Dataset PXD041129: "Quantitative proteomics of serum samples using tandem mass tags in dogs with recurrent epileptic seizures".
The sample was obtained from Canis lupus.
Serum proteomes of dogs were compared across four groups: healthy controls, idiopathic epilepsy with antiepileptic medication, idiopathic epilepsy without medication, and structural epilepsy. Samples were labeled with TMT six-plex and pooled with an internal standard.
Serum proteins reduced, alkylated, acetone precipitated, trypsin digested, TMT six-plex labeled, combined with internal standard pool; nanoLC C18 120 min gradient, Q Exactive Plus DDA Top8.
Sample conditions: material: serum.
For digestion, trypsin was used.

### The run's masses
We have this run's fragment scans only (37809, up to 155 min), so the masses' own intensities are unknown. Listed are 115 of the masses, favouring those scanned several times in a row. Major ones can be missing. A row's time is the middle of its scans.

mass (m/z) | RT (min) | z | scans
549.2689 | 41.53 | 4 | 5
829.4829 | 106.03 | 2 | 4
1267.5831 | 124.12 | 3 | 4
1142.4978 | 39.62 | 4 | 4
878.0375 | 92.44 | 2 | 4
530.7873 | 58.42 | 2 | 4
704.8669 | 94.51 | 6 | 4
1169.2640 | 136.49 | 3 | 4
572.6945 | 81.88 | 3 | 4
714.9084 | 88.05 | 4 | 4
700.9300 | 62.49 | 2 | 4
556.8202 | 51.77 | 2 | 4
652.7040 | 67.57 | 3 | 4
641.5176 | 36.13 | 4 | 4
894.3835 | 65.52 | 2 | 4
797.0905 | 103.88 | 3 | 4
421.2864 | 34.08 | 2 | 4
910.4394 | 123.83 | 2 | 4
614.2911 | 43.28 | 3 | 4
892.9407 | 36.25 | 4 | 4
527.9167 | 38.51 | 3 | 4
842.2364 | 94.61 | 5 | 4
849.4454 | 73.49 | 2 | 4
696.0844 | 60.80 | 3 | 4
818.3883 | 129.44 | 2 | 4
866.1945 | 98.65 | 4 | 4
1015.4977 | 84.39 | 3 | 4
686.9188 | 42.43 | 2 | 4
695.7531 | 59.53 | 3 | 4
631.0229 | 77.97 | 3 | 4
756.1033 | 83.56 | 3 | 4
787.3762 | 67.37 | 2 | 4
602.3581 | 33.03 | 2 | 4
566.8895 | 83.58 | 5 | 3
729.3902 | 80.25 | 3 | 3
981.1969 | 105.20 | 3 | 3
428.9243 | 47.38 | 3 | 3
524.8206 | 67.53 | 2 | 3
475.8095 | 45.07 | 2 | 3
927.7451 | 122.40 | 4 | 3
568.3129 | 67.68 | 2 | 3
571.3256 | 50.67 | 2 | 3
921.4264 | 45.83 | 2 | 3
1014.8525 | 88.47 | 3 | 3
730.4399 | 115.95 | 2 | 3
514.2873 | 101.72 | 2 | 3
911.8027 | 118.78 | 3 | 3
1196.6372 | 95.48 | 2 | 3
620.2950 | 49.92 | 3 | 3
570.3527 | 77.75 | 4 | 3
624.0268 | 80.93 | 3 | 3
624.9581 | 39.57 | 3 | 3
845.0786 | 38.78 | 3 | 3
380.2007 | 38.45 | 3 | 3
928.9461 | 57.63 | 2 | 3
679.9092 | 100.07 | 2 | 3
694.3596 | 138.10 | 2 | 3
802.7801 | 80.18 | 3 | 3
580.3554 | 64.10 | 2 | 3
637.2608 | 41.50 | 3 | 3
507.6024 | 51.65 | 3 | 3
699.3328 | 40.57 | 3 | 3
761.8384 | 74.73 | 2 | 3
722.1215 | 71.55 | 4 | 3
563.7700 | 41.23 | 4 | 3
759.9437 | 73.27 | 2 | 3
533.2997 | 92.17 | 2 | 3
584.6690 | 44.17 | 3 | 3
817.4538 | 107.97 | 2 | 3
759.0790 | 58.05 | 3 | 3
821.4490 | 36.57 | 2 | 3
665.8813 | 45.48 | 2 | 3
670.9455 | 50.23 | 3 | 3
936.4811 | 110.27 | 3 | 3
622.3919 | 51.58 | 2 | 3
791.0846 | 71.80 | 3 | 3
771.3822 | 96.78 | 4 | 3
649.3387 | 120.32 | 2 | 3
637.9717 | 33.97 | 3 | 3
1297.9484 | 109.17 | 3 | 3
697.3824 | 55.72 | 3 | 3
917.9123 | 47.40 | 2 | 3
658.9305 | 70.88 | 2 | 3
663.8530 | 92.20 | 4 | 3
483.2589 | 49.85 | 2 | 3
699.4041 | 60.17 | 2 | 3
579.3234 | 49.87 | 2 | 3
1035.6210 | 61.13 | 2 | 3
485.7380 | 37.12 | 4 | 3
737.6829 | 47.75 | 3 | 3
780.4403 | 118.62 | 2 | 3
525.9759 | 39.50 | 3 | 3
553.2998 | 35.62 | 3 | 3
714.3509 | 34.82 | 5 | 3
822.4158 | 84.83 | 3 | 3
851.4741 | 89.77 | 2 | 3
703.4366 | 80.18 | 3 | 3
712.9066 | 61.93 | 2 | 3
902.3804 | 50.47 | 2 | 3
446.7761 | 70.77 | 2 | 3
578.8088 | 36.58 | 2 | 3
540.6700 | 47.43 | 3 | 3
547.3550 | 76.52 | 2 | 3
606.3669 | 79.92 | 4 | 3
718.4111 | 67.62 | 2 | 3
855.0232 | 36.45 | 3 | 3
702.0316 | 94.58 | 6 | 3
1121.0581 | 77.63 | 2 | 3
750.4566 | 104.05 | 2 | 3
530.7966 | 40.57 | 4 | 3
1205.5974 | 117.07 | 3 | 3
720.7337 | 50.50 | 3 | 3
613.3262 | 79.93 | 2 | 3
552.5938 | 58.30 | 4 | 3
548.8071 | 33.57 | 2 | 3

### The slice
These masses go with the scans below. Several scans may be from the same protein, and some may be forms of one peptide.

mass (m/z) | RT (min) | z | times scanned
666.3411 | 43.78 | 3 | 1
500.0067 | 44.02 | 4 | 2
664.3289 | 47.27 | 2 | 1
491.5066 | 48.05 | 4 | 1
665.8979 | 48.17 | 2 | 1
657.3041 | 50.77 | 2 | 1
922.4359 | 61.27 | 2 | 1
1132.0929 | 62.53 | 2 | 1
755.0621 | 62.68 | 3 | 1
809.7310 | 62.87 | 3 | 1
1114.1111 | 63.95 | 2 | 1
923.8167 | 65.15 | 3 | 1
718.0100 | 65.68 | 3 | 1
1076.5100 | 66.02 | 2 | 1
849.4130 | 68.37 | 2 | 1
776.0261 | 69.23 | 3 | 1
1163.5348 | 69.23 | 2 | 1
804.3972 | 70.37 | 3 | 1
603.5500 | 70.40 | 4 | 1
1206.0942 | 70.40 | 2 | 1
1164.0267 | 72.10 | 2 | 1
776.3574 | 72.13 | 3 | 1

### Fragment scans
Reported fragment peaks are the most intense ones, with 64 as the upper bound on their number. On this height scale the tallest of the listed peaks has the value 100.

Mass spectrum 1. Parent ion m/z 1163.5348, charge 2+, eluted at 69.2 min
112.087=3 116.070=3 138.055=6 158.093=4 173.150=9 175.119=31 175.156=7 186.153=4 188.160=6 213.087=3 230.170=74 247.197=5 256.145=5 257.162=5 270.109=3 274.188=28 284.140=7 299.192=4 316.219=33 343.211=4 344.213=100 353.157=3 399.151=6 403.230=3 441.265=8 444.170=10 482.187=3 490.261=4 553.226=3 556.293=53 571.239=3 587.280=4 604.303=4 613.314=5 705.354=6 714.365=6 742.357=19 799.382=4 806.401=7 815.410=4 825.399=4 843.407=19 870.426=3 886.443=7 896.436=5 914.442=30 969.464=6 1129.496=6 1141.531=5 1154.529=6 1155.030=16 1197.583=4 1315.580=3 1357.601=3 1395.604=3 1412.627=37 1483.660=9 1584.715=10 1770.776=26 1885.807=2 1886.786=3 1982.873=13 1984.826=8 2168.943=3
Sequences that fit: {"(tmt)-NPDGETAPWC(cam)YTTNSEVR": "99%"}
Source protein: Plasminogen (PLG, A0A8C0N481)
Ion assignments:
* 112.087 = immonium R-NH3
* 158.093 = y1-NH3
* 175.119 = y1
* 213.087 = PD internal
* 230.170 = tag ion
* 256.145 = PW-CO internal
* 257.162 = y2-NH3
* 270.109 = PDG internal
* 274.188 = y2
* 284.140 = PW internal
* 316.219 = a1
* 344.213 = b1
* 399.151 = PDGE internal
* 403.230 = y3
* 441.265 = b2
* 444.170 = PWC(cam) internal
* 490.261 = y4
* 556.293 = b3
* 571.239 = PDGETA internal
* 587.280 = y5-NH3
* 604.303 = y5
* 613.314 = b4
* 705.354 = y6
* 714.365 = a5
* 742.357 = b5
* 806.401 = y7
* 815.410 = a6
* 825.399 = b6-H2O
* 843.407 = b6
* 886.443 = a7
* 896.436 = b7-H2O
* 914.442 = b7
* 969.464 = y8
* 1129.496 = y9
* 1154.529 = parent-H2O²⁺
* 1155.030 = parent-NH3²⁺
* 1197.583 = b9
* 1315.580 = y10
* 1357.601 = b10
* 1395.604 = y11-NH3
* 1412.627 = y11
* 1483.660 = y12
* 1584.715 = y13
* 1770.776 = y15
* 1885.807 = y16
* 1982.873 = y17

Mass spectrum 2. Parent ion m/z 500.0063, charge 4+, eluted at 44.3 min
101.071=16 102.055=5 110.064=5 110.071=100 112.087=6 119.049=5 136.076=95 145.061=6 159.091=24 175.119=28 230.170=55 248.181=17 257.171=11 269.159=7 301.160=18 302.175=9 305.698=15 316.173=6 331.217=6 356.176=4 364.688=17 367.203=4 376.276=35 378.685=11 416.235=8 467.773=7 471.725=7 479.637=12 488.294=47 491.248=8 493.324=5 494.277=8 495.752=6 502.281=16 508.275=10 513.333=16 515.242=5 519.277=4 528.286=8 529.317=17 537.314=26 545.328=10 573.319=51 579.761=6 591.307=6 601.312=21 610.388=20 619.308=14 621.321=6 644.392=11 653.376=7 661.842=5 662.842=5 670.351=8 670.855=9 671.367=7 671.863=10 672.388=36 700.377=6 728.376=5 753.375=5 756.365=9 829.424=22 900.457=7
Sequences that fit: {"(tmt)-TC(cam)QHWSEQTPHK(tmt)": "99%"}
Source protein: Plasminogen (PLG, A0A8C0N481)
Ion assignments:
* 101.071 = immonium Q
* 102.055 = immonium E
* 110.071 = immonium H
* 159.091 = immonium W
* 230.170 = tag ion
* 257.171 = y2²⁺
* 305.698 = y3²⁺
* 331.217 = b1
* 376.276 = y1
* 378.685 = b4²⁺
* 471.725 = b5²⁺
* 491.248 = b2
* 495.752 = parent-NH3⁴⁺
* 513.333 = y2
* 515.242 = b6²⁺
* 519.277 = y7-H2O²⁺
* 528.286 = y7²⁺
* 579.761 = b7²⁺
* 591.307 = a3
* 610.388 = y3
* 619.308 = b3
* 621.321 = y8²⁺
* 756.365 = b4

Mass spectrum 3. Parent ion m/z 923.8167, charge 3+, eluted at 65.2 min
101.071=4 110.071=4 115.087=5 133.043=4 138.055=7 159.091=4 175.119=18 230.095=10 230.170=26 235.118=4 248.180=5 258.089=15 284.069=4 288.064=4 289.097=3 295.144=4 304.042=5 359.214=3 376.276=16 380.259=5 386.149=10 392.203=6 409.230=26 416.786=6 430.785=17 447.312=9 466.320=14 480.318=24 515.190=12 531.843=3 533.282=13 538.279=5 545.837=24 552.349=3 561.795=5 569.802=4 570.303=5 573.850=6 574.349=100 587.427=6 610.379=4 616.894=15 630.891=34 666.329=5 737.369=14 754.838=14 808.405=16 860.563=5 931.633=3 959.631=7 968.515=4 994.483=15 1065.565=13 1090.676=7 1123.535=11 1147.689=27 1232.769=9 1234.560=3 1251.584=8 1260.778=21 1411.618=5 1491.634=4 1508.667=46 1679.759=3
Sequences that fit: {"(tmt)-K(tmt)ATTVMGIPC(cam)QEWAAQEPHR picked at isotope +1": "99%"}
Source protein: Plasminogen (PLG, A0A8C0N481)
Ion assignments:
* 101.071 = immonium Q
* 110.071 = immonium H
* 133.043 = immonium C(cam)
* 159.091 = immonium W
* 175.119 = y1
* 230.095 = PC(cam)-CO internal
* 230.170 = tag ion
* 235.118 = PH internal
* 258.089 = PC(cam) internal
* 289.097 = C(cam)Q internal
* 380.259 = b3²⁺
* 386.149 = PC(cam)Q internal
* 392.203 = y3-NH3
* 409.230 = y3
* 430.785 = b4²⁺
* 480.318 = b5²⁺
* 515.190 = PC(cam)QE internal
* 545.837 = b6²⁺
* 574.349 = b7²⁺
* 587.427 = b1
* 630.891 = b8²⁺
* 666.329 = y5
* 737.369 = y6
* 754.838 = y12²⁺
* 808.405 = y7
* 860.563 = b4
* 931.633 = a5
* 959.631 = b5
* 994.483 = y8
* 1090.676 = b6
* 1123.535 = y9
* 1147.689 = b7
* 1234.560 = y10-NH3
* 1251.584 = y10
* 1260.778 = b8
* 1411.618 = y11
* 1491.634 = y12-NH3
* 1508.667 = y12

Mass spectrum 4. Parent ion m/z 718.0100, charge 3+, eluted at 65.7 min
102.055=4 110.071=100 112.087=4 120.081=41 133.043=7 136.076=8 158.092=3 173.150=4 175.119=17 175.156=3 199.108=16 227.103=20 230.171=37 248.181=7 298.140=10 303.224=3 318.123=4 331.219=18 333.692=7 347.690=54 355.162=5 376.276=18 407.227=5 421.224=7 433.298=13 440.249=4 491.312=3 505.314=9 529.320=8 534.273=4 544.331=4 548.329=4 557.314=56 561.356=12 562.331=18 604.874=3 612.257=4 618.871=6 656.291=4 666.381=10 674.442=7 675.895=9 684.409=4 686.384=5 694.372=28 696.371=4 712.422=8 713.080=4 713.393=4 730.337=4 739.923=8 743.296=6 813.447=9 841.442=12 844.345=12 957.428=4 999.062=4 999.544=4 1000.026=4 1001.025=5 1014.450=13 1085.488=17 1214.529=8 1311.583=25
Sequences that fit: {"(tmt)-TPEHFPEAGLTMNYC(cam)R": "99%"}
Source protein: Plasminogen (PLG, A0A8C0N481)
Ion assignments:
* 102.055 = immonium E
* 110.071 = immonium H
* 112.087 = immonium R-NH3
* 120.081 = immonium F
* 133.043 = immonium C(cam)
* 136.076 = immonium Y
* 158.092 = y1-NH3
* 175.119 = y1
* 199.108 = PE-CO internal
* 227.103 = PE internal
* 230.171 = tag ion
* 298.140 = PEA internal
* 303.224 = a1
* 318.123 = y2-NH3
* 331.219 = b1
* 347.690 = b4²⁺
* 355.162 = PEAG internal
* 421.224 = b5²⁺
* 529.320 = a3
* 534.273 = b7²⁺
* 557.314 = b3
* 612.257 = y4
* 656.291 = y11²⁺
* 666.381 = a4
* 694.372 = b4
* 743.296 = y5
* 813.447 = a5
* 841.442 = b5
* 844.345 = y6
* 957.428 = y7
* 1014.450 = y8
* 1085.488 = y9
* 1214.529 = y10
* 1311.583 = y11

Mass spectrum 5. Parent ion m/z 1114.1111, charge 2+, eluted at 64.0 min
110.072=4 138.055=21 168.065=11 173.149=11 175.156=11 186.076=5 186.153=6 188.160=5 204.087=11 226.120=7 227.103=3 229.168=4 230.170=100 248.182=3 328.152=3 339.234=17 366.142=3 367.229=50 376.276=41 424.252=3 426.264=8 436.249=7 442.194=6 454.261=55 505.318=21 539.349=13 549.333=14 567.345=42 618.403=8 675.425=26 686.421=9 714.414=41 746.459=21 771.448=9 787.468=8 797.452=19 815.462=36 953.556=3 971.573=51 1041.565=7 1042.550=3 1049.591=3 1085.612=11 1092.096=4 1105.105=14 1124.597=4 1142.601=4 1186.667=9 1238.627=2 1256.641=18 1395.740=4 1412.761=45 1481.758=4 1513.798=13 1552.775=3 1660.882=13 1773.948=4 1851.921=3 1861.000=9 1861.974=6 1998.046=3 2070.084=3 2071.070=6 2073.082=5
Sequences that fit: {"(tmt)-HSIFTPETNPQAGLEK(tmt)": "99%"}
Source protein: Plasminogen (PLG, A0A8C0N481)
Ion assignments:
* 110.072 = immonium H
* 226.120 = PQ internal
* 227.103 = PE internal
* 230.170 = tag ion
* 328.152 = TPE internal
* 339.234 = a1
* 367.229 = b1
* 376.276 = y1
* 426.264 = a2
* 436.249 = b2-H2O
* 442.194 = PETN internal
* 454.261 = b2
* 505.318 = y2
* 539.349 = a3
* 549.333 = b3-H2O
* 567.345 = b3
* 618.403 = y3
* 675.425 = y4
* 686.421 = a4
* 714.414 = b4
* 746.459 = y5
* 787.468 = a5
* 797.452 = b5-H2O
* 815.462 = b5
* 953.556 = y7-H2O
* 971.573 = y7
* 1041.565 = b7
* 1085.612 = y8
* 1105.105 = parent-H2O²⁺
* 1124.597 = b8-H2O
* 1142.601 = b8
* 1186.667 = y9
* 1238.627 = b9-H2O
* 1256.641 = b9
* 1395.740 = y11-NH3
* 1412.761 = y11
* 1481.758 = b11
* 1513.798 = y12
* 1660.882 = y13
* 1773.948 = y14
* 1851.921 = b15
* 1861.000 = y15

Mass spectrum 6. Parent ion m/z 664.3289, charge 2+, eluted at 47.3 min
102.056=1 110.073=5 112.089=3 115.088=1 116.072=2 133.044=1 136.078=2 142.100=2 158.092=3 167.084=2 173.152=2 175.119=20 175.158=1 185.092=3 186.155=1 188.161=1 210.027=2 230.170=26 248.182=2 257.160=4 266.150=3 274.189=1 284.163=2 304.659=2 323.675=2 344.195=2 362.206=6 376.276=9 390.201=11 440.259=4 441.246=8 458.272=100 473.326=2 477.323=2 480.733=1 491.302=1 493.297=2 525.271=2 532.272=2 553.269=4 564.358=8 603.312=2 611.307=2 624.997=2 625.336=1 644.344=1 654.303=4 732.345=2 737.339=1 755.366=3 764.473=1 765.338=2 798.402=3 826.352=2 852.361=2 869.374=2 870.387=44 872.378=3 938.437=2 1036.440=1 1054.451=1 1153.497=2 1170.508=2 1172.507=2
Sequences that fit: {"(tmt)-C(cam)YTTDPSVR": "99%"}
Source protein: Plasminogen (PLG, A0A8C0N481)
Ion assignments:
* 112.089 = immonium R-NH3
* 133.044 = immonium C(cam)
* 136.078 = immonium Y
* 158.092 = y1-NH3
* 175.119 = y1
* 185.092 = PS internal
* 230.170 = tag ion
* 257.160 = y2-NH3
* 266.150 = PSV-H2O internal
* 274.189 = y2
* 284.163 = PSV internal
* 344.195 = y3-NH3
* 362.206 = a1
* 390.201 = b1
* 440.259 = y4-H2O
* 441.246 = y4-NH3
* 458.272 = y4
* 525.271 = a2
* 553.269 = b2
* 654.303 = b3
* 737.339 = b4-H2O
* 755.366 = b4
* 852.361 = b5-H2O
* 870.387 = b5
* 1054.451 = b7

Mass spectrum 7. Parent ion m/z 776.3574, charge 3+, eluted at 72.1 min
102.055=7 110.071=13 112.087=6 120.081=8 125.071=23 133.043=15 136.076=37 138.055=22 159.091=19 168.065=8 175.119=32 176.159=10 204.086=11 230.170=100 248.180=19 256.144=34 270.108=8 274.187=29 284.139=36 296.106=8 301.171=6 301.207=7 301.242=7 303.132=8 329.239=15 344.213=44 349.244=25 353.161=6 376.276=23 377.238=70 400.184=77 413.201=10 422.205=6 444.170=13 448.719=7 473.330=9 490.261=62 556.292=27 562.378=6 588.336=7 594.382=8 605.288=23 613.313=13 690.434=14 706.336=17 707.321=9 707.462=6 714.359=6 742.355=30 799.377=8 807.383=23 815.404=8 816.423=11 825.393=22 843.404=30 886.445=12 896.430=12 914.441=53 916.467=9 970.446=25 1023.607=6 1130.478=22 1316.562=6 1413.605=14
Compared with scan 1, this peptide measures about 1.00 Da heavier. Shared peaks include that scan's b3, b4, b5, b6, b7, y1, y2 and y4. Shifted by that mass: scan 1's y5 to 605.288, y6 to 706.336, y7 to 807.383, y8 to 970.446, y9 to 1130.478.
Sequences that fit: {"(tmt)-NPDGETAPWC(cam)YTTN(deam)SEVR": "99%"}
Source protein: Plasminogen (PLG, A0A8C0N481)
Ion assignments:
* 102.055 = immonium E
* 112.087 = immonium R-NH3
* 133.043 = immonium C(cam)
* 136.076 = immonium Y
* 159.091 = immonium W
* 175.119 = y1
* 230.170 = tag ion
* 256.144 = PW-CO internal
* 270.108 = PDG internal
* 274.187 = y2
* 284.139 = PW internal
* 344.213 = b1
* 444.170 = PWC(cam) internal
* 490.261 = y4
* 556.292 = b3
* 605.288 = y5
* 613.313 = b4
* 706.336 = y6
* 714.359 = a5
* 742.355 = b5
* 807.383 = y7
* 815.404 = a6
* 825.393 = b6-H2O
* 843.404 = b6
* 886.445 = a7
* 896.430 = b7-H2O
* 914.441 = b7
* 970.446 = y8
* 1130.478 = y9
* 1316.562 = y10
* 1413.605 = y11

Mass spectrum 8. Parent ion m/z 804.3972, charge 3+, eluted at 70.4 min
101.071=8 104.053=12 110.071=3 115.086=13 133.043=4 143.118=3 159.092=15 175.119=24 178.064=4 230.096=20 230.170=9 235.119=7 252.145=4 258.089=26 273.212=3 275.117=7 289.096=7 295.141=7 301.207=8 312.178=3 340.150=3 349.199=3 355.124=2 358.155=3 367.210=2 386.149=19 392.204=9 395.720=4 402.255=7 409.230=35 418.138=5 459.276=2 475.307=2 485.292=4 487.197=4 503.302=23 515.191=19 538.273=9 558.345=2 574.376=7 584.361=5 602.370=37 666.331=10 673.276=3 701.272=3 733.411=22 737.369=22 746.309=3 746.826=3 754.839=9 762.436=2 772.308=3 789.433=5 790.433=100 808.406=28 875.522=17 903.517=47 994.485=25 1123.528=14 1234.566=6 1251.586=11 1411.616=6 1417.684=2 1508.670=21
Sequences that fit: {"(tmt)-ATTVMGIPC(cam)QEWAAQEPHR": "99%"}
Source protein: Plasminogen (PLG, A0A8C0N481)
Ion assignments:
* 101.071 = immonium Q
* 104.053 = immonium M
* 110.071 = immonium H
* 133.043 = immonium C(cam)
* 159.092 = immonium W
* 175.119 = y1
* 230.096 = PC(cam)-CO internal
* 230.170 = tag ion
* 235.119 = PH internal
* 258.089 = PC(cam) internal
* 273.212 = a1
* 289.096 = C(cam)Q internal
* 301.207 = b1
* 312.178 = y2
* 386.149 = PC(cam)Q internal
* 392.204 = y3-NH3
* 402.255 = b2
* 409.230 = y3
* 418.138 = C(cam)QE internal
* 475.307 = a3
* 485.292 = b3-H2O
* 503.302 = b3
* 515.191 = PC(cam)QE internal
* 538.273 = y4
* 574.376 = a4
* 584.361 = b4-H2O
* 602.370 = b4
* 666.331 = y5
* 701.272 = PC(cam)QEW internal
* 733.411 = b5
* 737.369 = y6
* 754.839 = y12²⁺
* 762.436 = a6
* 772.308 = PC(cam)QEWA internal
* 790.433 = b6
* 808.406 = y7
* 875.522 = a7
* 903.517 = b7
* 994.485 = y8
* 1123.528 = y9
* 1234.566 = y10-NH3
* 1251.586 = y10
* 1411.616 = y11
* 1508.670 = y12

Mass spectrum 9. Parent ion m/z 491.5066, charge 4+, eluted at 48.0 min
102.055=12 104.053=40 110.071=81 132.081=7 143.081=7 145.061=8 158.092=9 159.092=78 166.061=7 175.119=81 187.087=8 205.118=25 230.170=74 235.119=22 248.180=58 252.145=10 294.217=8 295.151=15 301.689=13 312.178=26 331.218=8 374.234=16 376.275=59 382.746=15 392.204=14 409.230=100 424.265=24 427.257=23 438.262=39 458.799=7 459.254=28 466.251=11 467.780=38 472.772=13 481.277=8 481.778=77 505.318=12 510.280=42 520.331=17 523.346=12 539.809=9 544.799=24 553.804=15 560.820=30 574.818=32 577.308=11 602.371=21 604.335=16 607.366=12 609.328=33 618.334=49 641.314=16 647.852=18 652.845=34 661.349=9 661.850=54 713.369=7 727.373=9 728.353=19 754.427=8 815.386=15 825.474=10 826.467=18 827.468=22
Sequences that fit: {"(tmt)-K(tmt)C(cam)QSWSSMTPHR": "99%"}
Source protein: Plasminogen (PLG, A0A8C0N481)
Ion assignments:
* 104.053 = immonium M
* 110.071 = immonium H
* 158.092 = y1-NH3
* 159.092 = immonium W
* 175.119 = y1
* 205.118 = y3²⁺
* 230.170 = tag ion
* 235.119 = PH internal
* 294.217 = b1²⁺
* 295.151 = y2-NH3
* 312.178 = y2
* 374.234 = b2²⁺
* 392.204 = y3-NH3
* 409.230 = y3
* 438.262 = b3²⁺
* 472.772 = b4-H2O²⁺
* 481.778 = b4²⁺
* 510.280 = y4
* 574.818 = b5²⁺
* 609.328 = b6-H2O²⁺
* 618.334 = b6²⁺
* 641.314 = y5
* 652.845 = b7-H2O²⁺
* 661.850 = b7²⁺
* 727.373 = b8²⁺
* 728.353 = y6
* 815.386 = y7

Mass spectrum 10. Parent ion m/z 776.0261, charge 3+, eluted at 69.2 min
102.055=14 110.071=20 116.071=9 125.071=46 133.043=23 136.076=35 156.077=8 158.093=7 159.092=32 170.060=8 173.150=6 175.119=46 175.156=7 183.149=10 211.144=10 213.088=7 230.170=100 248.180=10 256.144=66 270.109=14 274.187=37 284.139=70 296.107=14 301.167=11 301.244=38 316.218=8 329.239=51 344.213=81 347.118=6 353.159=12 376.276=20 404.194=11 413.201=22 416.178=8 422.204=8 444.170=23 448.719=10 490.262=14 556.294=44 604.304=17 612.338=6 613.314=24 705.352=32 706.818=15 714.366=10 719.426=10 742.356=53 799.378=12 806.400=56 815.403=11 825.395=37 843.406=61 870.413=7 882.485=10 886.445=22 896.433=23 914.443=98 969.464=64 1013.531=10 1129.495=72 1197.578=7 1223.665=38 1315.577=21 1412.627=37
The same neutral mass as scan 1, in a different charge state and at about the same time. Recurring here: scan 1's y4, y5, y6, y7, y8, y9, y10 and y11.
Sequences that fit: {"(tmt)-NPDGETAPWC(cam)YTTNSEVR": "99%"}
Source protein: Plasminogen (PLG, A0A8C0N481)
Ion assignments:
* 102.055 = immonium E
* 133.043 = immonium C(cam)
* 136.076 = immonium Y
* 158.093 = y1-NH3
* 159.092 = immonium W
* 175.119 = y1
* 213.088 = PD internal
* 230.170 = tag ion
* 256.144 = PW-CO internal
* 270.109 = PDG internal
* 274.187 = y2
* 284.139 = PW internal
* 316.218 = a1
* 344.213 = b1
* 347.118 = WC(cam) internal
* 444.170 = PWC(cam) internal
* 490.262 = y4
* 556.294 = b3
* 604.304 = y5
* 613.314 = b4
* 705.352 = y6
* 706.818 = y11²⁺
* 714.366 = a5
* 742.356 = b5
* 806.400 = y7
* 825.395 = b6-H2O
* 843.406 = b6
* 886.445 = a7
* 896.433 = b7-H2O
* 914.443 = b7
* 969.464 = y8
* 1129.495 = y9
* 1197.578 = b9
* 1315.577 = y10
* 1412.627 = y11

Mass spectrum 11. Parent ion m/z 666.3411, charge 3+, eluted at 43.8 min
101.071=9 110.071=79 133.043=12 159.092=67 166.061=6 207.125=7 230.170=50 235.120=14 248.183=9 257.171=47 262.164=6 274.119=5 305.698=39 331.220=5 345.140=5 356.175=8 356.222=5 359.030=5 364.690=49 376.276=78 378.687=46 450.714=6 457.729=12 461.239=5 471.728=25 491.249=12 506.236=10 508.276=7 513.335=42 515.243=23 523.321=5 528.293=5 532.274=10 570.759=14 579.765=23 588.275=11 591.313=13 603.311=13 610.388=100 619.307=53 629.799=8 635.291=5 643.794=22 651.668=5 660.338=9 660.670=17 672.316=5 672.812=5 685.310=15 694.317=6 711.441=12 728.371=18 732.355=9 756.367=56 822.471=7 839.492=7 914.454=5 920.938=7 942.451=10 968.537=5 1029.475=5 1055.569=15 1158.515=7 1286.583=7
The same neutral mass as scan 2, at another charge. The peaks in common include scan 2's b6²⁺, b7²⁺, y1, y2, y2²⁺, y3, y3²⁺ and y7²⁺.
Sequences that fit: {"(tmt)-TC(cam)QHWSEQTPHK(tmt)": "99%"}
Source protein: Plasminogen (PLG, A0A8C0N481)
Ion assignments:
* 101.071 = immonium Q
* 110.071 = immonium H
* 133.043 = immonium C(cam)
* 159.092 = immonium W
* 207.125 = PH-CO internal
* 230.170 = tag ion
* 235.120 = PH internal
* 257.171 = y2²⁺
* 274.119 = WS internal
* 305.698 = y3²⁺
* 331.220 = b1
* 345.140 = SEQ internal
* 356.222 = y4²⁺
* 376.276 = y1
* 378.687 = b4²⁺
* 471.728 = b5²⁺
* 491.249 = b2
* 506.236 = b6-H2O²⁺
* 513.335 = y2
* 515.243 = b6²⁺
* 528.293 = y7²⁺
* 570.759 = b7-H2O²⁺
* 579.765 = b7²⁺
* 591.313 = a3
* 610.388 = y3
* 619.307 = b3
* 643.794 = b8²⁺
* 660.338 = parent-H2O³⁺
* 660.670 = parent-NH3³⁺
* 685.310 = b9-H2O²⁺
* 694.317 = b9²⁺
* 711.441 = y4
* 728.371 = a4
* 756.367 = b4
* 822.471 = y5-NH3
* 839.492 = y5
* 914.454 = a5
* 942.451 = b5
* 968.537 = y6
* 1029.475 = b6
* 1055.569 = y7
* 1158.515 = b7
* 1286.583 = b8

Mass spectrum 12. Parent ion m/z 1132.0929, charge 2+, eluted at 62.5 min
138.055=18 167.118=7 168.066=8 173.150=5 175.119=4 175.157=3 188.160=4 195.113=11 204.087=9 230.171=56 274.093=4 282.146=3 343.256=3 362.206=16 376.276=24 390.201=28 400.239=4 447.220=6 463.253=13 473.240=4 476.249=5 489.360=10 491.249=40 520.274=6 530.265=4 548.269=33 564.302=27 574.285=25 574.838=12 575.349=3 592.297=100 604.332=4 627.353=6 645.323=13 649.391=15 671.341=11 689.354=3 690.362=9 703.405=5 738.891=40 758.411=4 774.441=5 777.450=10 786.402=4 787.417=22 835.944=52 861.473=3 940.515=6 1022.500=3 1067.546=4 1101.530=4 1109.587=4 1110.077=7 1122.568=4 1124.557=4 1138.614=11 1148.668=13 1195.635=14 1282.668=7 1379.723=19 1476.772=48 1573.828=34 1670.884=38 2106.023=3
Sequences that fit: {"(tmt)-C(cam)TTPPPPSGPTYQC(cam)LK(tmt) picked at isotope +1": "99%"}
Source protein: Plasminogen (PLG, A0A8C0N481)
Ion assignments:
* 167.118 = PP-CO internal
* 195.113 = PP internal
* 230.171 = tag ion
* 282.146 = PPS internal
* 362.206 = a1
* 376.276 = y1
* 390.201 = b1
* 463.253 = a2
* 473.240 = b2-H2O
* 476.249 = PPPPS internal
* 489.360 = y2
* 491.249 = b2
* 564.302 = a3
* 574.285 = b3-H2O
* 592.297 = b3
* 649.391 = y3
* 671.341 = b4-H2O
* 689.354 = b4
* 690.362 = y10²⁺
* 738.891 = y11²⁺
* 758.411 = a5
* 777.450 = y4
* 786.402 = b5
* 787.417 = y12²⁺
* 835.944 = y13²⁺
* 940.515 = y5
* 1067.546 = b8
* 1124.557 = b9
* 1138.614 = y7
* 1195.635 = y8
* 1282.668 = y9
* 1379.723 = y10
* 1476.772 = y11
* 1573.828 = y12
* 1670.884 = y13

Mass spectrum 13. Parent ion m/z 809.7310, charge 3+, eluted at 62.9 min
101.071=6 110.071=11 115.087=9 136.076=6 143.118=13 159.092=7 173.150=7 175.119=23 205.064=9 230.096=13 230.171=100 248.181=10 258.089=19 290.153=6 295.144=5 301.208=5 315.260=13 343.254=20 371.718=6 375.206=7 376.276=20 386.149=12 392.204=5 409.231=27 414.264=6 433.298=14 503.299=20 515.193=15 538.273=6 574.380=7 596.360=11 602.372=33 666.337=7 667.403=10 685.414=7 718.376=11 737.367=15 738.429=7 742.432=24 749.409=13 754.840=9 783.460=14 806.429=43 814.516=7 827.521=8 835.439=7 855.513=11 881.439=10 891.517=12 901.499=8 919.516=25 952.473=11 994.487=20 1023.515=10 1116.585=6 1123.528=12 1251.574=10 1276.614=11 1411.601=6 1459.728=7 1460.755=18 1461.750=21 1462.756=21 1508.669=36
Against scan 8, this peptide measures about 16.00 Da heavier. Shared peaks include scan 8's y4, y5, y6, y8, y9, y10, y12 and y12²⁺. Moved by the same mass: that scan's b5 to 749.409, b6 to 806.429, b7 to 919.516.
Sequences that fit: {"(tmt)-ATTVM(ox)GIPC(cam)QEWAAQEPHR": "99%"}
Source protein: Plasminogen (PLG, A0A8C0N481)
Ion assignments:
* 101.071 = immonium Q
* 110.071 = immonium H
* 159.092 = immonium W
* 175.119 = y1
* 230.171 = tag ion
* 301.208 = b1
* 386.149 = PC(cam)Q internal
* 392.204 = y3-NH3
* 409.231 = y3
* 503.299 = b3
* 515.193 = PC(cam)QE internal
* 538.273 = y4
* 574.380 = a4
* 602.372 = b4
* 666.337 = y5
* 685.414 = b5-CH4SO
* 737.367 = y6
* 742.432 = b6-CH4SO
* 749.409 = b5
* 754.840 = y12²⁺
* 806.429 = b6
* 855.513 = b7-CH4SO
* 891.517 = a7
* 901.499 = b7-H2O
* 919.516 = b7
* 994.487 = y8
* 1123.528 = y9
* 1251.574 = y10
* 1508.669 = y12
Looks chimeric with: (tmt)-IC(cam)SQYAAYGK(tmt)/2 at m/z 809.94, with y1 376.276, y2 433.298, y3 596.360, b4 718.376, b5 881.439, b6 952.473, b7 1023.515, y8 1116.585, y9 1276.614

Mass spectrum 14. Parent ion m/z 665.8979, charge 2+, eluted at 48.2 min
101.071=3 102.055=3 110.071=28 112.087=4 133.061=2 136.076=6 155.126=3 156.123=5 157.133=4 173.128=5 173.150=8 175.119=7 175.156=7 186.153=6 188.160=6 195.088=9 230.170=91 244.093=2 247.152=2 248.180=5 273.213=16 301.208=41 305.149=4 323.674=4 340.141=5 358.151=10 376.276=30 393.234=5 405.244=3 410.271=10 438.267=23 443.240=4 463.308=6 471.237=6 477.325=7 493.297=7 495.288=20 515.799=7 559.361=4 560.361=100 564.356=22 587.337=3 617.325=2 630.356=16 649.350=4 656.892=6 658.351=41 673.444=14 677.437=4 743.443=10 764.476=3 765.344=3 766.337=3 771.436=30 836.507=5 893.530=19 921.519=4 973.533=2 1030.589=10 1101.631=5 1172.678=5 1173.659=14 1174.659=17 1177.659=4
Sequences that fit: {"(tmt)-AHGYIPSK(tmt)": "99%"}
Source protein: Plasminogen (PLG, A0A8C0N481)
Ion assignments:
* 110.071 = immonium H
* 136.076 = immonium Y
* 195.088 = HG internal
* 230.170 = tag ion
* 273.213 = a1
* 301.208 = b1
* 358.151 = HGY internal
* 376.276 = y1
* 410.271 = a2
* 438.267 = b2
* 463.308 = y2
* 471.237 = HGYI internal
* 495.288 = b3
* 515.799 = y7²⁺
* 560.361 = y3
* 630.356 = a4
* 656.892 = parent-H2O²⁺
* 658.351 = b4
* 673.444 = y4
* 743.443 = a5
* 771.436 = b5
* 836.507 = y5
* 893.530 = y6
* 1030.589 = y7

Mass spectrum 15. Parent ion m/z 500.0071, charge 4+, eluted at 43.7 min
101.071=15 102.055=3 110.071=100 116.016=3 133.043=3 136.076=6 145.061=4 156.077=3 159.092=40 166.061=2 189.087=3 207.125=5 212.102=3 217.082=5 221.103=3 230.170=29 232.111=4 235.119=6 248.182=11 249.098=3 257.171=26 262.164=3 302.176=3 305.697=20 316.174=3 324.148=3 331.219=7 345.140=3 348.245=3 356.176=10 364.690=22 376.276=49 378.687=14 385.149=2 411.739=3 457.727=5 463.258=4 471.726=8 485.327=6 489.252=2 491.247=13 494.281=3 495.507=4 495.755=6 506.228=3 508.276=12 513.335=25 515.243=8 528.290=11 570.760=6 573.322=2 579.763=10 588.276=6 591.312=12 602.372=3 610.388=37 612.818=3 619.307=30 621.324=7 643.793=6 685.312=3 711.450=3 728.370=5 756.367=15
Same neutral mass as scan 11, at another charge and at about the same time. Shared peaks include that scan's b7²⁺, b8²⁺, y1, y2, y2²⁺, y3, y3²⁺ and y7²⁺.
Sequences that fit: {"(tmt)-TC(cam)QHWSEQTPHK(tmt)": "99%"}
Source protein: Plasminogen (PLG, A0A8C0N481)
Ion assignments:
* 101.071 = immonium Q
* 102.055 = immonium E
* 110.071 = immonium H
* 133.043 = immonium C(cam)
* 159.092 = immonium W
* 189.087 = SE-CO internal
* 207.125 = PH-CO internal
* 217.082 = SE internal
* 230.170 = tag ion
* 235.119 = PH internal
* 257.171 = y2²⁺
* 305.697 = y3²⁺
* 324.148 = HW internal
* 331.219 = b1
* 345.140 = SEQ internal
* 376.276 = y1
* 378.687 = b4²⁺
* 411.739 = y5-NH3²⁺
* 463.258 = a2
* 471.726 = b5²⁺
* 491.247 = b2
* 495.507 = parent-H2O⁴⁺
* 495.755 = parent-NH3⁴⁺
* 513.335 = y2
* 515.243 = b6²⁺
* 528.290 = y7²⁺
* 570.760 = b7-H2O²⁺
* 579.763 = b7²⁺
* 591.312 = a3
* 610.388 = y3
* 612.818 = y8-NH3²⁺
* 619.307 = b3
* 621.324 = y8²⁺
* 643.793 = b8²⁺
* 685.312 = b9-H2O²⁺
* 728.370 = a4
* 756.367 = b4

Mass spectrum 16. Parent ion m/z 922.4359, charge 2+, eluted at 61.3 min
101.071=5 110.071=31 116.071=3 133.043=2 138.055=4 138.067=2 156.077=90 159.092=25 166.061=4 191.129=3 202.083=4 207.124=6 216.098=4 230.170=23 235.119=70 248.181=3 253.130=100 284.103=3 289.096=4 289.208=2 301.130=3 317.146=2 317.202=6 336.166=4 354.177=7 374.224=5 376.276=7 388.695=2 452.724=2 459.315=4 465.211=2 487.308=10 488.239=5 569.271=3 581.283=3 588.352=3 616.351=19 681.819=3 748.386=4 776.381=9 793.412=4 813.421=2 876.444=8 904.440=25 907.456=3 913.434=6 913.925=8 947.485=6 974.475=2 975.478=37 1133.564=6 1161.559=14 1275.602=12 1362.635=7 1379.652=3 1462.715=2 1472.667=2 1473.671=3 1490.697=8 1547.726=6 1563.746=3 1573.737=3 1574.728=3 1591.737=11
Sequences that fit: {"(tmt)-SGLEC(cam)QAWNSQTPH": "99%"}
Source protein: Plasminogen (PLG, A0A8C0N481)
Ion assignments:
* 101.071 = immonium Q
* 110.071 = immonium H
* 133.043 = immonium C(cam)
* 138.067 = y1-H2O
* 156.077 = y1
* 159.092 = immonium W
* 202.083 = NS internal
* 216.098 = SQ internal
* 230.170 = tag ion
* 235.119 = y2-H2O
* 253.130 = y2
* 289.096 = C(cam)Q internal
* 289.208 = a1
* 301.130 = WN internal
* 317.146 = SQT internal
* 317.202 = b1
* 336.166 = y3-H2O
* 354.177 = y3
* 374.224 = b2
* 459.315 = a3
* 465.211 = y4-NH3
* 487.308 = b3
* 569.271 = y5
* 588.352 = a4
* 616.351 = b4
* 748.386 = a5
* 776.381 = b5
* 876.444 = a6
* 904.440 = b6
* 913.434 = parent-H2O²⁺
* 913.925 = parent-NH3²⁺
* 947.485 = a7
* 975.478 = b7
* 1133.564 = a8
* 1161.559 = b8
* 1275.602 = b9
* 1362.635 = b10
* 1472.667 = b11-H2O
* 1473.671 = b11-NH3
* 1490.697 = b11
* 1563.746 = a12
* 1573.737 = b12-H2O
* 1574.728 = b12-H2O iso1
* 1591.737 = b12

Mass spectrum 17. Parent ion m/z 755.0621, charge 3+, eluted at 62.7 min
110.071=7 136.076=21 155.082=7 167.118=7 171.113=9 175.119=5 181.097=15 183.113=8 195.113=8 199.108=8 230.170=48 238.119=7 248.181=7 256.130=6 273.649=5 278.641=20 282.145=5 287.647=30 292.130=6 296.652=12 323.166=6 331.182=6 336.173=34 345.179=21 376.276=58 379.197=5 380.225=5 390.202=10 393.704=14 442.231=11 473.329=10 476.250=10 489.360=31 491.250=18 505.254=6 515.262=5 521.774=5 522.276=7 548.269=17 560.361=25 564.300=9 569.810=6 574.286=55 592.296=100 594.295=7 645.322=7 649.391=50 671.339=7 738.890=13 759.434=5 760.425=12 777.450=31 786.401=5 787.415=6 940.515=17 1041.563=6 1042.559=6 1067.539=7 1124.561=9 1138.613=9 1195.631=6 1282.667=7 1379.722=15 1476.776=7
Sequences that fit: {"(tmt)-C(cam)TTPPPPSGPTYQC(cam)LK(tmt) picked at isotope +1": "99%"}
Source protein: Plasminogen (PLG, A0A8C0N481)
Ion assignments:
* 136.076 = immonium Y
* 155.082 = GP internal
* 167.118 = PP-CO internal
* 171.113 = TP-CO internal
* 181.097 = TP-H2O internal
* 195.113 = PP internal
* 199.108 = TP internal
* 230.170 = tag ion
* 238.119 = GPT-H2O internal
* 256.130 = GPT internal
* 282.145 = PPS internal
* 292.130 = YQ internal
* 376.276 = y1
* 379.197 = PPPS internal
* 390.202 = b1
* 476.250 = PPPPS internal
* 489.360 = y2
* 491.250 = b2
* 564.300 = a3
* 569.810 = y7²⁺
* 574.286 = b3-H2O
* 592.296 = b3
* 649.391 = y3
* 671.339 = b4-H2O
* 738.890 = y11²⁺
* 759.434 = y4-H2O
* 760.425 = y4-NH3
* 777.450 = y4
* 786.401 = b5
* 787.415 = y12²⁺
* 940.515 = y5
* 1041.563 = y6
* 1042.559 = y6 iso1
* 1067.539 = b8
* 1124.561 = b9
* 1138.613 = y7
* 1195.631 = y8
* 1282.667 = y9
* 1379.722 = y10
* 1476.776 = y11

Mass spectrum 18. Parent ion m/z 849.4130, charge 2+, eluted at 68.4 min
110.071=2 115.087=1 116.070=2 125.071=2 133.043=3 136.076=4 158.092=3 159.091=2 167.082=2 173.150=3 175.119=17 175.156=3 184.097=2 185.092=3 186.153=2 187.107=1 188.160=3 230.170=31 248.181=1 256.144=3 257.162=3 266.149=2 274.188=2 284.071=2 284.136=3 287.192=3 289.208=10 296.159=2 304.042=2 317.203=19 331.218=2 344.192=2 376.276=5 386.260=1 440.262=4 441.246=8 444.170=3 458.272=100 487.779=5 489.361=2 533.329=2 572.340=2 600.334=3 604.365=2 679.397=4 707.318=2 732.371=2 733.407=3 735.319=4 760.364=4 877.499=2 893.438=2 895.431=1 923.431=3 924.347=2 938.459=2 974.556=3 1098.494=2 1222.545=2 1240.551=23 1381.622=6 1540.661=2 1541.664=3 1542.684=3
Against scan 6, this peptide measures about 370.17 Da heavier. Recurring here: scan 6's y1, y2 and y4. Moved by the same mass: that scan's b1 to 760.364 (b4 here), b2 to 923.431 (b5 here), b5 to 1240.551 (b8 here).
Sequences that fit: {"(tmt)-SPWC(cam)YTTDPSVR": "99%"}
Source protein: Plasminogen (PLG, A0A8C0N481)
Ion assignments:
* 133.043 = immonium C(cam)
* 136.076 = immonium Y
* 158.092 = y1-NH3
* 159.091 = immonium W
* 167.082 = PS-H2O internal
* 175.119 = y1
* 185.092 = PS internal
* 187.107 = SV internal
* 230.170 = tag ion
* 257.162 = y2-NH3
* 274.188 = y2
* 289.208 = a1
* 317.203 = b1
* 344.192 = y3-NH3
* 386.260 = a2
* 440.262 = y4-H2O
* 441.246 = y4-NH3
* 444.170 = PWC(cam) internal
* 458.272 = y4
* 572.340 = a3
* 600.334 = b3
* 732.371 = a4
* 760.364 = b4
* 895.431 = a5
* 923.431 = b5
* 938.459 = y8
* 1098.494 = y9
* 1222.545 = b8-H2O
* 1240.551 = b8
* 1381.622 = y11

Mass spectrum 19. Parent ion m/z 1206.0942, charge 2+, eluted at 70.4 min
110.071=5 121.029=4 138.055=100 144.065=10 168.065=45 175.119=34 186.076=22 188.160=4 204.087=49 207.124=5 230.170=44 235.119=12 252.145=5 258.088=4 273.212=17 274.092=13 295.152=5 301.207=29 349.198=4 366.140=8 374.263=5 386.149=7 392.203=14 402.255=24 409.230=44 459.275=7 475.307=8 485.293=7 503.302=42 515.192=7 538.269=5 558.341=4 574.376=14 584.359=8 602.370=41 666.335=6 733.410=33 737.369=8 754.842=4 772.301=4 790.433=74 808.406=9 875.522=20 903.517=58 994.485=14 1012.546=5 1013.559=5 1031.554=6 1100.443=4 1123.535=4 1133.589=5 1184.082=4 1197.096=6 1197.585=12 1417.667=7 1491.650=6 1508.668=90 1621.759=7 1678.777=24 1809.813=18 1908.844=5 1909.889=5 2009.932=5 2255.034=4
The same neutral mass as scan 8, at another charge and at about the same time. Recurring here: scan 8's y4, y5, y6, y7, y8, y9, y12 and y12²⁺.
Sequences that fit: {"(tmt)-ATTVMGIPC(cam)QEWAAQEPHR": "99%"}
Source protein: Plasminogen (PLG, A0A8C0N481)
Ion assignments:
* 110.071 = immonium H
* 175.119 = y1
* 207.124 = PH-CO internal
* 230.170 = tag ion
* 235.119 = PH internal
* 258.088 = PC(cam) internal
* 273.212 = a1
* 295.152 = y2-NH3
* 301.207 = b1
* 374.263 = a2
* 386.149 = PC(cam)Q internal
* 392.203 = y3-NH3
* 402.255 = b2
* 409.230 = y3
* 475.307 = a3
* 485.293 = b3-H2O
* 503.302 = b3
* 515.192 = PC(cam)QE internal
* 538.269 = y4
* 574.376 = a4
* 584.359 = b4-H2O
* 602.370 = b4
* 666.335 = y5
* 733.410 = b5
* 737.369 = y6
* 754.842 = y12²⁺
* 790.433 = b6
* 808.406 = y7
* 875.522 = a7
* 903.517 = b7
* 994.485 = y8
* 1123.535 = y9
* 1197.096 = parent-H2O²⁺
* 1197.585 = parent-NH3²⁺
* 1491.650 = y12-NH3
* 1508.668 = y12
* 1621.759 = y13
* 1678.777 = y14
* 1809.813 = y15
* 2009.932 = y17

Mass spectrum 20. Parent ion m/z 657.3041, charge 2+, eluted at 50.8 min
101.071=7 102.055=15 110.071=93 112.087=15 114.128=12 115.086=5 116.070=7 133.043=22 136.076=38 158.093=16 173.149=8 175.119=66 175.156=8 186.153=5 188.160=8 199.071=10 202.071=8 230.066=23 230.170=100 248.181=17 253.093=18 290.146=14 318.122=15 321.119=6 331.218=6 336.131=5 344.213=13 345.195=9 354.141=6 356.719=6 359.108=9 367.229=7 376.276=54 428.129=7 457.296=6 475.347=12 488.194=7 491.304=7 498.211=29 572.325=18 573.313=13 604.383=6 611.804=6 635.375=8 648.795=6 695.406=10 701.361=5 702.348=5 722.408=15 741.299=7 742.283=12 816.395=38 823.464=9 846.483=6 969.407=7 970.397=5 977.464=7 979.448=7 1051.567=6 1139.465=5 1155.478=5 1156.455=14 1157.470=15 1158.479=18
Sequences that fit: {"(tmt)-NLDEN(deam)YC(cam)R": "98%"}
Source protein: Plasminogen (PLG, A0A8C0N481)
Ion assignments:
* 102.055 = immonium E
* 112.087 = immonium R-NH3
* 133.043 = immonium C(cam)
* 136.076 = immonium Y
* 158.093 = y1-NH3
* 175.119 = y1
* 230.170 = tag ion
* 318.122 = y2-NH3
* 344.213 = b1
* 457.296 = b2
* 498.211 = y3
* 572.325 = b3
* 648.795 = parent-NH3²⁺
* 701.361 = b4
* 742.283 = y5
* 816.395 = b5
* 970.397 = y7
* 979.448 = b6

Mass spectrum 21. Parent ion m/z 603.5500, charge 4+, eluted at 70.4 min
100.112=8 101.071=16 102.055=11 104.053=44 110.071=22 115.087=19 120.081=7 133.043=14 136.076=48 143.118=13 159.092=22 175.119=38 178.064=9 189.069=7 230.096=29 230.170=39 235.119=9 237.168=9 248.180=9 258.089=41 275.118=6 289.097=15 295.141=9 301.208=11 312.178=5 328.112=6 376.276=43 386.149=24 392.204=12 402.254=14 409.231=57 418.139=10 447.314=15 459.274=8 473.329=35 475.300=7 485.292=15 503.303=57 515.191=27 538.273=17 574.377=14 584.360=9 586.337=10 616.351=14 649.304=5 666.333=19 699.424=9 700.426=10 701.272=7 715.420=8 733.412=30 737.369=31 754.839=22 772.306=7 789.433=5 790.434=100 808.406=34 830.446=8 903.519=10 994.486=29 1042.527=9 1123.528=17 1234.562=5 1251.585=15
The same neutral mass as scan 8, in a different charge state and at about the same time. Recurring here: that scan's y4, y5, y6, y7, y8, y9, y10 and y12²⁺.
Sequences that fit: {"(tmt)-ATTVMGIPC(cam)QEWAAQEPHR": "99%"}
Source protein: Plasminogen (PLG, A0A8C0N481)
Ion assignments:
* 101.071 = immonium Q
* 102.055 = immonium E
* 104.053 = immonium M
* 110.071 = immonium H
* 133.043 = immonium C(cam)
* 159.092 = immonium W
* 175.119 = y1
* 189.069 = MG internal
* 230.096 = PC(cam)-CO internal
* 230.170 = tag ion
* 235.119 = PH internal
* 258.089 = PC(cam) internal
* 289.097 = C(cam)Q internal
* 301.208 = b1
* 312.178 = y2
* 386.149 = PC(cam)Q internal
* 392.204 = y3-NH3
* 402.254 = b2
* 409.231 = y3
* 418.139 = C(cam)QE internal
* 485.292 = b3-H2O
* 503.303 = b3
* 515.191 = PC(cam)QE internal
* 538.273 = y4
* 584.360 = b4-H2O
* 649.304 = y5-NH3
* 666.333 = y5
* 701.272 = PC(cam)QEW internal
* 733.412 = b5
* 737.369 = y6
* 754.839 = y12²⁺
* 772.306 = PC(cam)QEWA internal
* 790.434 = b6
* 808.406 = y7
* 903.519 = b7
* 994.486 = y8
* 1123.528 = y9
* 1234.562 = y10-NH3
* 1251.585 = y10

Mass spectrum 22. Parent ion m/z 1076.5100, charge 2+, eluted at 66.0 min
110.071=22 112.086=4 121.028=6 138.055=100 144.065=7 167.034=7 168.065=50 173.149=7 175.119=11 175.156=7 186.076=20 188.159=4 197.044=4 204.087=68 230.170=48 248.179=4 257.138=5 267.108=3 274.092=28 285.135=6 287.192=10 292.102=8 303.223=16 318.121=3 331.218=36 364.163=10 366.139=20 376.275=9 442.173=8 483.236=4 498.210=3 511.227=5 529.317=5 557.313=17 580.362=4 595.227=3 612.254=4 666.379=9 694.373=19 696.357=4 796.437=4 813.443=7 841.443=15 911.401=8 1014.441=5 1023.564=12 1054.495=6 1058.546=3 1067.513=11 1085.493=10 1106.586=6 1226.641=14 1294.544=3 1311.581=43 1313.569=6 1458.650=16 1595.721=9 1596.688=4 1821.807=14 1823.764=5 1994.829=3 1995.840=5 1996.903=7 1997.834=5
The same neutral mass as scan 4, at another charge and at about the same time. Recurring here: that scan's b3, b4, b5, y1, y4, y8, y9 and y11.
Sequences that fit: {"(tmt)-TPEHFPEAGLTMNYC(cam)R": "99%"}
Source protein: Plasminogen (PLG, A0A8C0N481)
Ion assignments:
* 110.071 = immonium H
* 112.086 = immonium R-NH3
* 175.119 = y1
* 230.170 = tag ion
* 303.223 = a1
* 318.121 = y2-NH3
* 331.218 = b1
* 364.163 = PEH internal
* 498.210 = y3
* 511.227 = PEHF internal
* 529.317 = a3
* 557.313 = b3
* 595.227 = y4-NH3
* 612.254 = y4
* 666.379 = a4
* 694.373 = b4
* 696.357 = b11-H2O²⁺
* 813.443 = a5
* 841.443 = b5
* 911.401 = y15²⁺
* 1014.441 = y8
* 1067.513 = parent-H2O²⁺
* 1085.493 = y9
* 1294.544 = y11-NH3
* 1311.581 = y11
* 1458.650 = y12
* 1595.721 = y13
* 1821.807 = y15

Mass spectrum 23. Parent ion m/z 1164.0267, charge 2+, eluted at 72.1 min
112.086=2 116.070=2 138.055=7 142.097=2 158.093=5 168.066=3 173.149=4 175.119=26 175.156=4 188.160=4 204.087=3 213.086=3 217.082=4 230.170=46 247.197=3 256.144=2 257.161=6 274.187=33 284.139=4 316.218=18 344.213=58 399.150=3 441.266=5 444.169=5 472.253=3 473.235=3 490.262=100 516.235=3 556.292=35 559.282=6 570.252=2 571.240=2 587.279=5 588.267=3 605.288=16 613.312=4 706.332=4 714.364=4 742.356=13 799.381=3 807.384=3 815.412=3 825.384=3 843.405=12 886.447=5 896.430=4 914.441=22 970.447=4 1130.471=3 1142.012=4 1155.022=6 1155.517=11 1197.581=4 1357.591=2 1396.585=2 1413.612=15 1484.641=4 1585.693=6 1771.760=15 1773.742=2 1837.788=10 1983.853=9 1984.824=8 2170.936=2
Same neutral mass as scan 7, in a different charge state and at about the same time. Shared peaks include that scan's y2, y4, y5, y6, y7, y8, y9 and y11.
Sequences that fit: {"(tmt)-NPDGETAPWC(cam)YTTN(deam)SEVR": "99%"}
Source protein: Plasminogen (PLG, A0A8C0N481)
Ion assignments:
* 112.086 = immonium R-NH3
* 158.093 = y1-NH3
* 175.119 = y1
* 213.086 = PD internal
* 217.082 = TN(deam) internal
* 230.170 = tag ion
* 256.144 = PW-CO internal
* 257.161 = y2-NH3
* 274.187 = y2
* 284.139 = PW internal
* 316.218 = a1
* 344.213 = b1
* 399.150 = PDGE internal
* 441.266 = b2
* 444.169 = PWC(cam) internal
* 472.253 = y4-H2O
* 473.235 = y4-NH3
* 490.262 = y4
* 556.292 = b3
* 571.240 = PDGETA internal
* 587.279 = y5-H2O
* 588.267 = y5-NH3
* 605.288 = y5
* 613.312 = b4
* 706.332 = y6
* 714.364 = a5
* 742.356 = b5
* 807.384 = y7
* 815.412 = a6
* 843.405 = b6
* 886.447 = a7
* 896.430 = b7-H2O
* 914.441 = b7
* 970.447 = y8
* 1130.471 = y9
* 1155.022 = parent-H2O²⁺
* 1155.517 = parent-NH3²⁺
* 1197.581 = b9
* 1357.591 = b10
* 1396.585 = y11-NH3
* 1413.612 = y11
* 1484.641 = y12
* 1585.693 = y13
* 1771.760 = y15
* 1837.788 = b14
* 1983.853 = y17

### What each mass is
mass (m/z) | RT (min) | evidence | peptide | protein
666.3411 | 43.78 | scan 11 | (tmt)-TC(cam)QHWSEQTPHK(tmt) | PLG
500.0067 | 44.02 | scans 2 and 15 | (tmt)-TC(cam)QHWSEQTPHK(tmt) | PLG
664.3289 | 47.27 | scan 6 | (tmt)-C(cam)YTTDPSVR | PLG
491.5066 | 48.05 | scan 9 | (tmt)-K(tmt)C(cam)QSWSSMTPHR | PLG
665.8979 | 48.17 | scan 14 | (tmt)-AHGYIPSK(tmt) | PLG
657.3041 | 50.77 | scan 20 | (tmt)-NLDEN(deam)YC(cam)R | PLG
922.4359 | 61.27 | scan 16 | (tmt)-SGLEC(cam)QAWNSQTPH | PLG
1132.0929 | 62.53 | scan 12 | (tmt)-C(cam)TTPPPPSGPTYQC(cam)LK(tmt) picked at isotope +1 | PLG
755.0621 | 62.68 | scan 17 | (tmt)-C(cam)TTPPPPSGPTYQC(cam)LK(tmt) picked at isotope +1 | PLG
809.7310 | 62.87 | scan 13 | (tmt)-ATTVM(ox)GIPC(cam)QEWAAQEPHR | PLG
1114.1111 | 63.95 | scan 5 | (tmt)-HSIFTPETNPQAGLEK(tmt) | PLG
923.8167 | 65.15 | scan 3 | (tmt)-K(tmt)ATTVMGIPC(cam)QEWAAQEPHR picked at isotope +1 | PLG
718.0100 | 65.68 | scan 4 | (tmt)-TPEHFPEAGLTMNYC(cam)R | PLG
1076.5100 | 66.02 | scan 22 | (tmt)-TPEHFPEAGLTMNYC(cam)R | PLG
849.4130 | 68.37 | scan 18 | (tmt)-SPWC(cam)YTTDPSVR | PLG
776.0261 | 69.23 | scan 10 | (tmt)-NPDGETAPWC(cam)YTTNSEVR | PLG
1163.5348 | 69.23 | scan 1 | (tmt)-NPDGETAPWC(cam)YTTNSEVR | PLG
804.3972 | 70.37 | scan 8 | (tmt)-ATTVMGIPC(cam)QEWAAQEPHR | PLG
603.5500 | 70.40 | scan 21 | (tmt)-ATTVMGIPC(cam)QEWAAQEPHR | PLG
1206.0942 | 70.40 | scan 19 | (tmt)-ATTVMGIPC(cam)QEWAAQEPHR | PLG
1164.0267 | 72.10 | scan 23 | (tmt)-NPDGETAPWC(cam)YTTN(deam)SEVR | PLG
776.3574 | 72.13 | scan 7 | (tmt)-NPDGETAPWC(cam)YTTN(deam)SEVR | PLG

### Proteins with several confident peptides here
- Scans 1, 2, 3, 4, 5, 6, 7, 8, 9, 10, 11, 12, 13, 14, 15, 16, 17, 18, 19, 20, 21, 22 and 23: 13 peptides of Plasminogen (PLG, A0A8C0N481). These scans cover residues 202-223, 262-277, 295-306, 318-343, 399-410, 414-429, 436-447 and 495-530 of its 812 residues.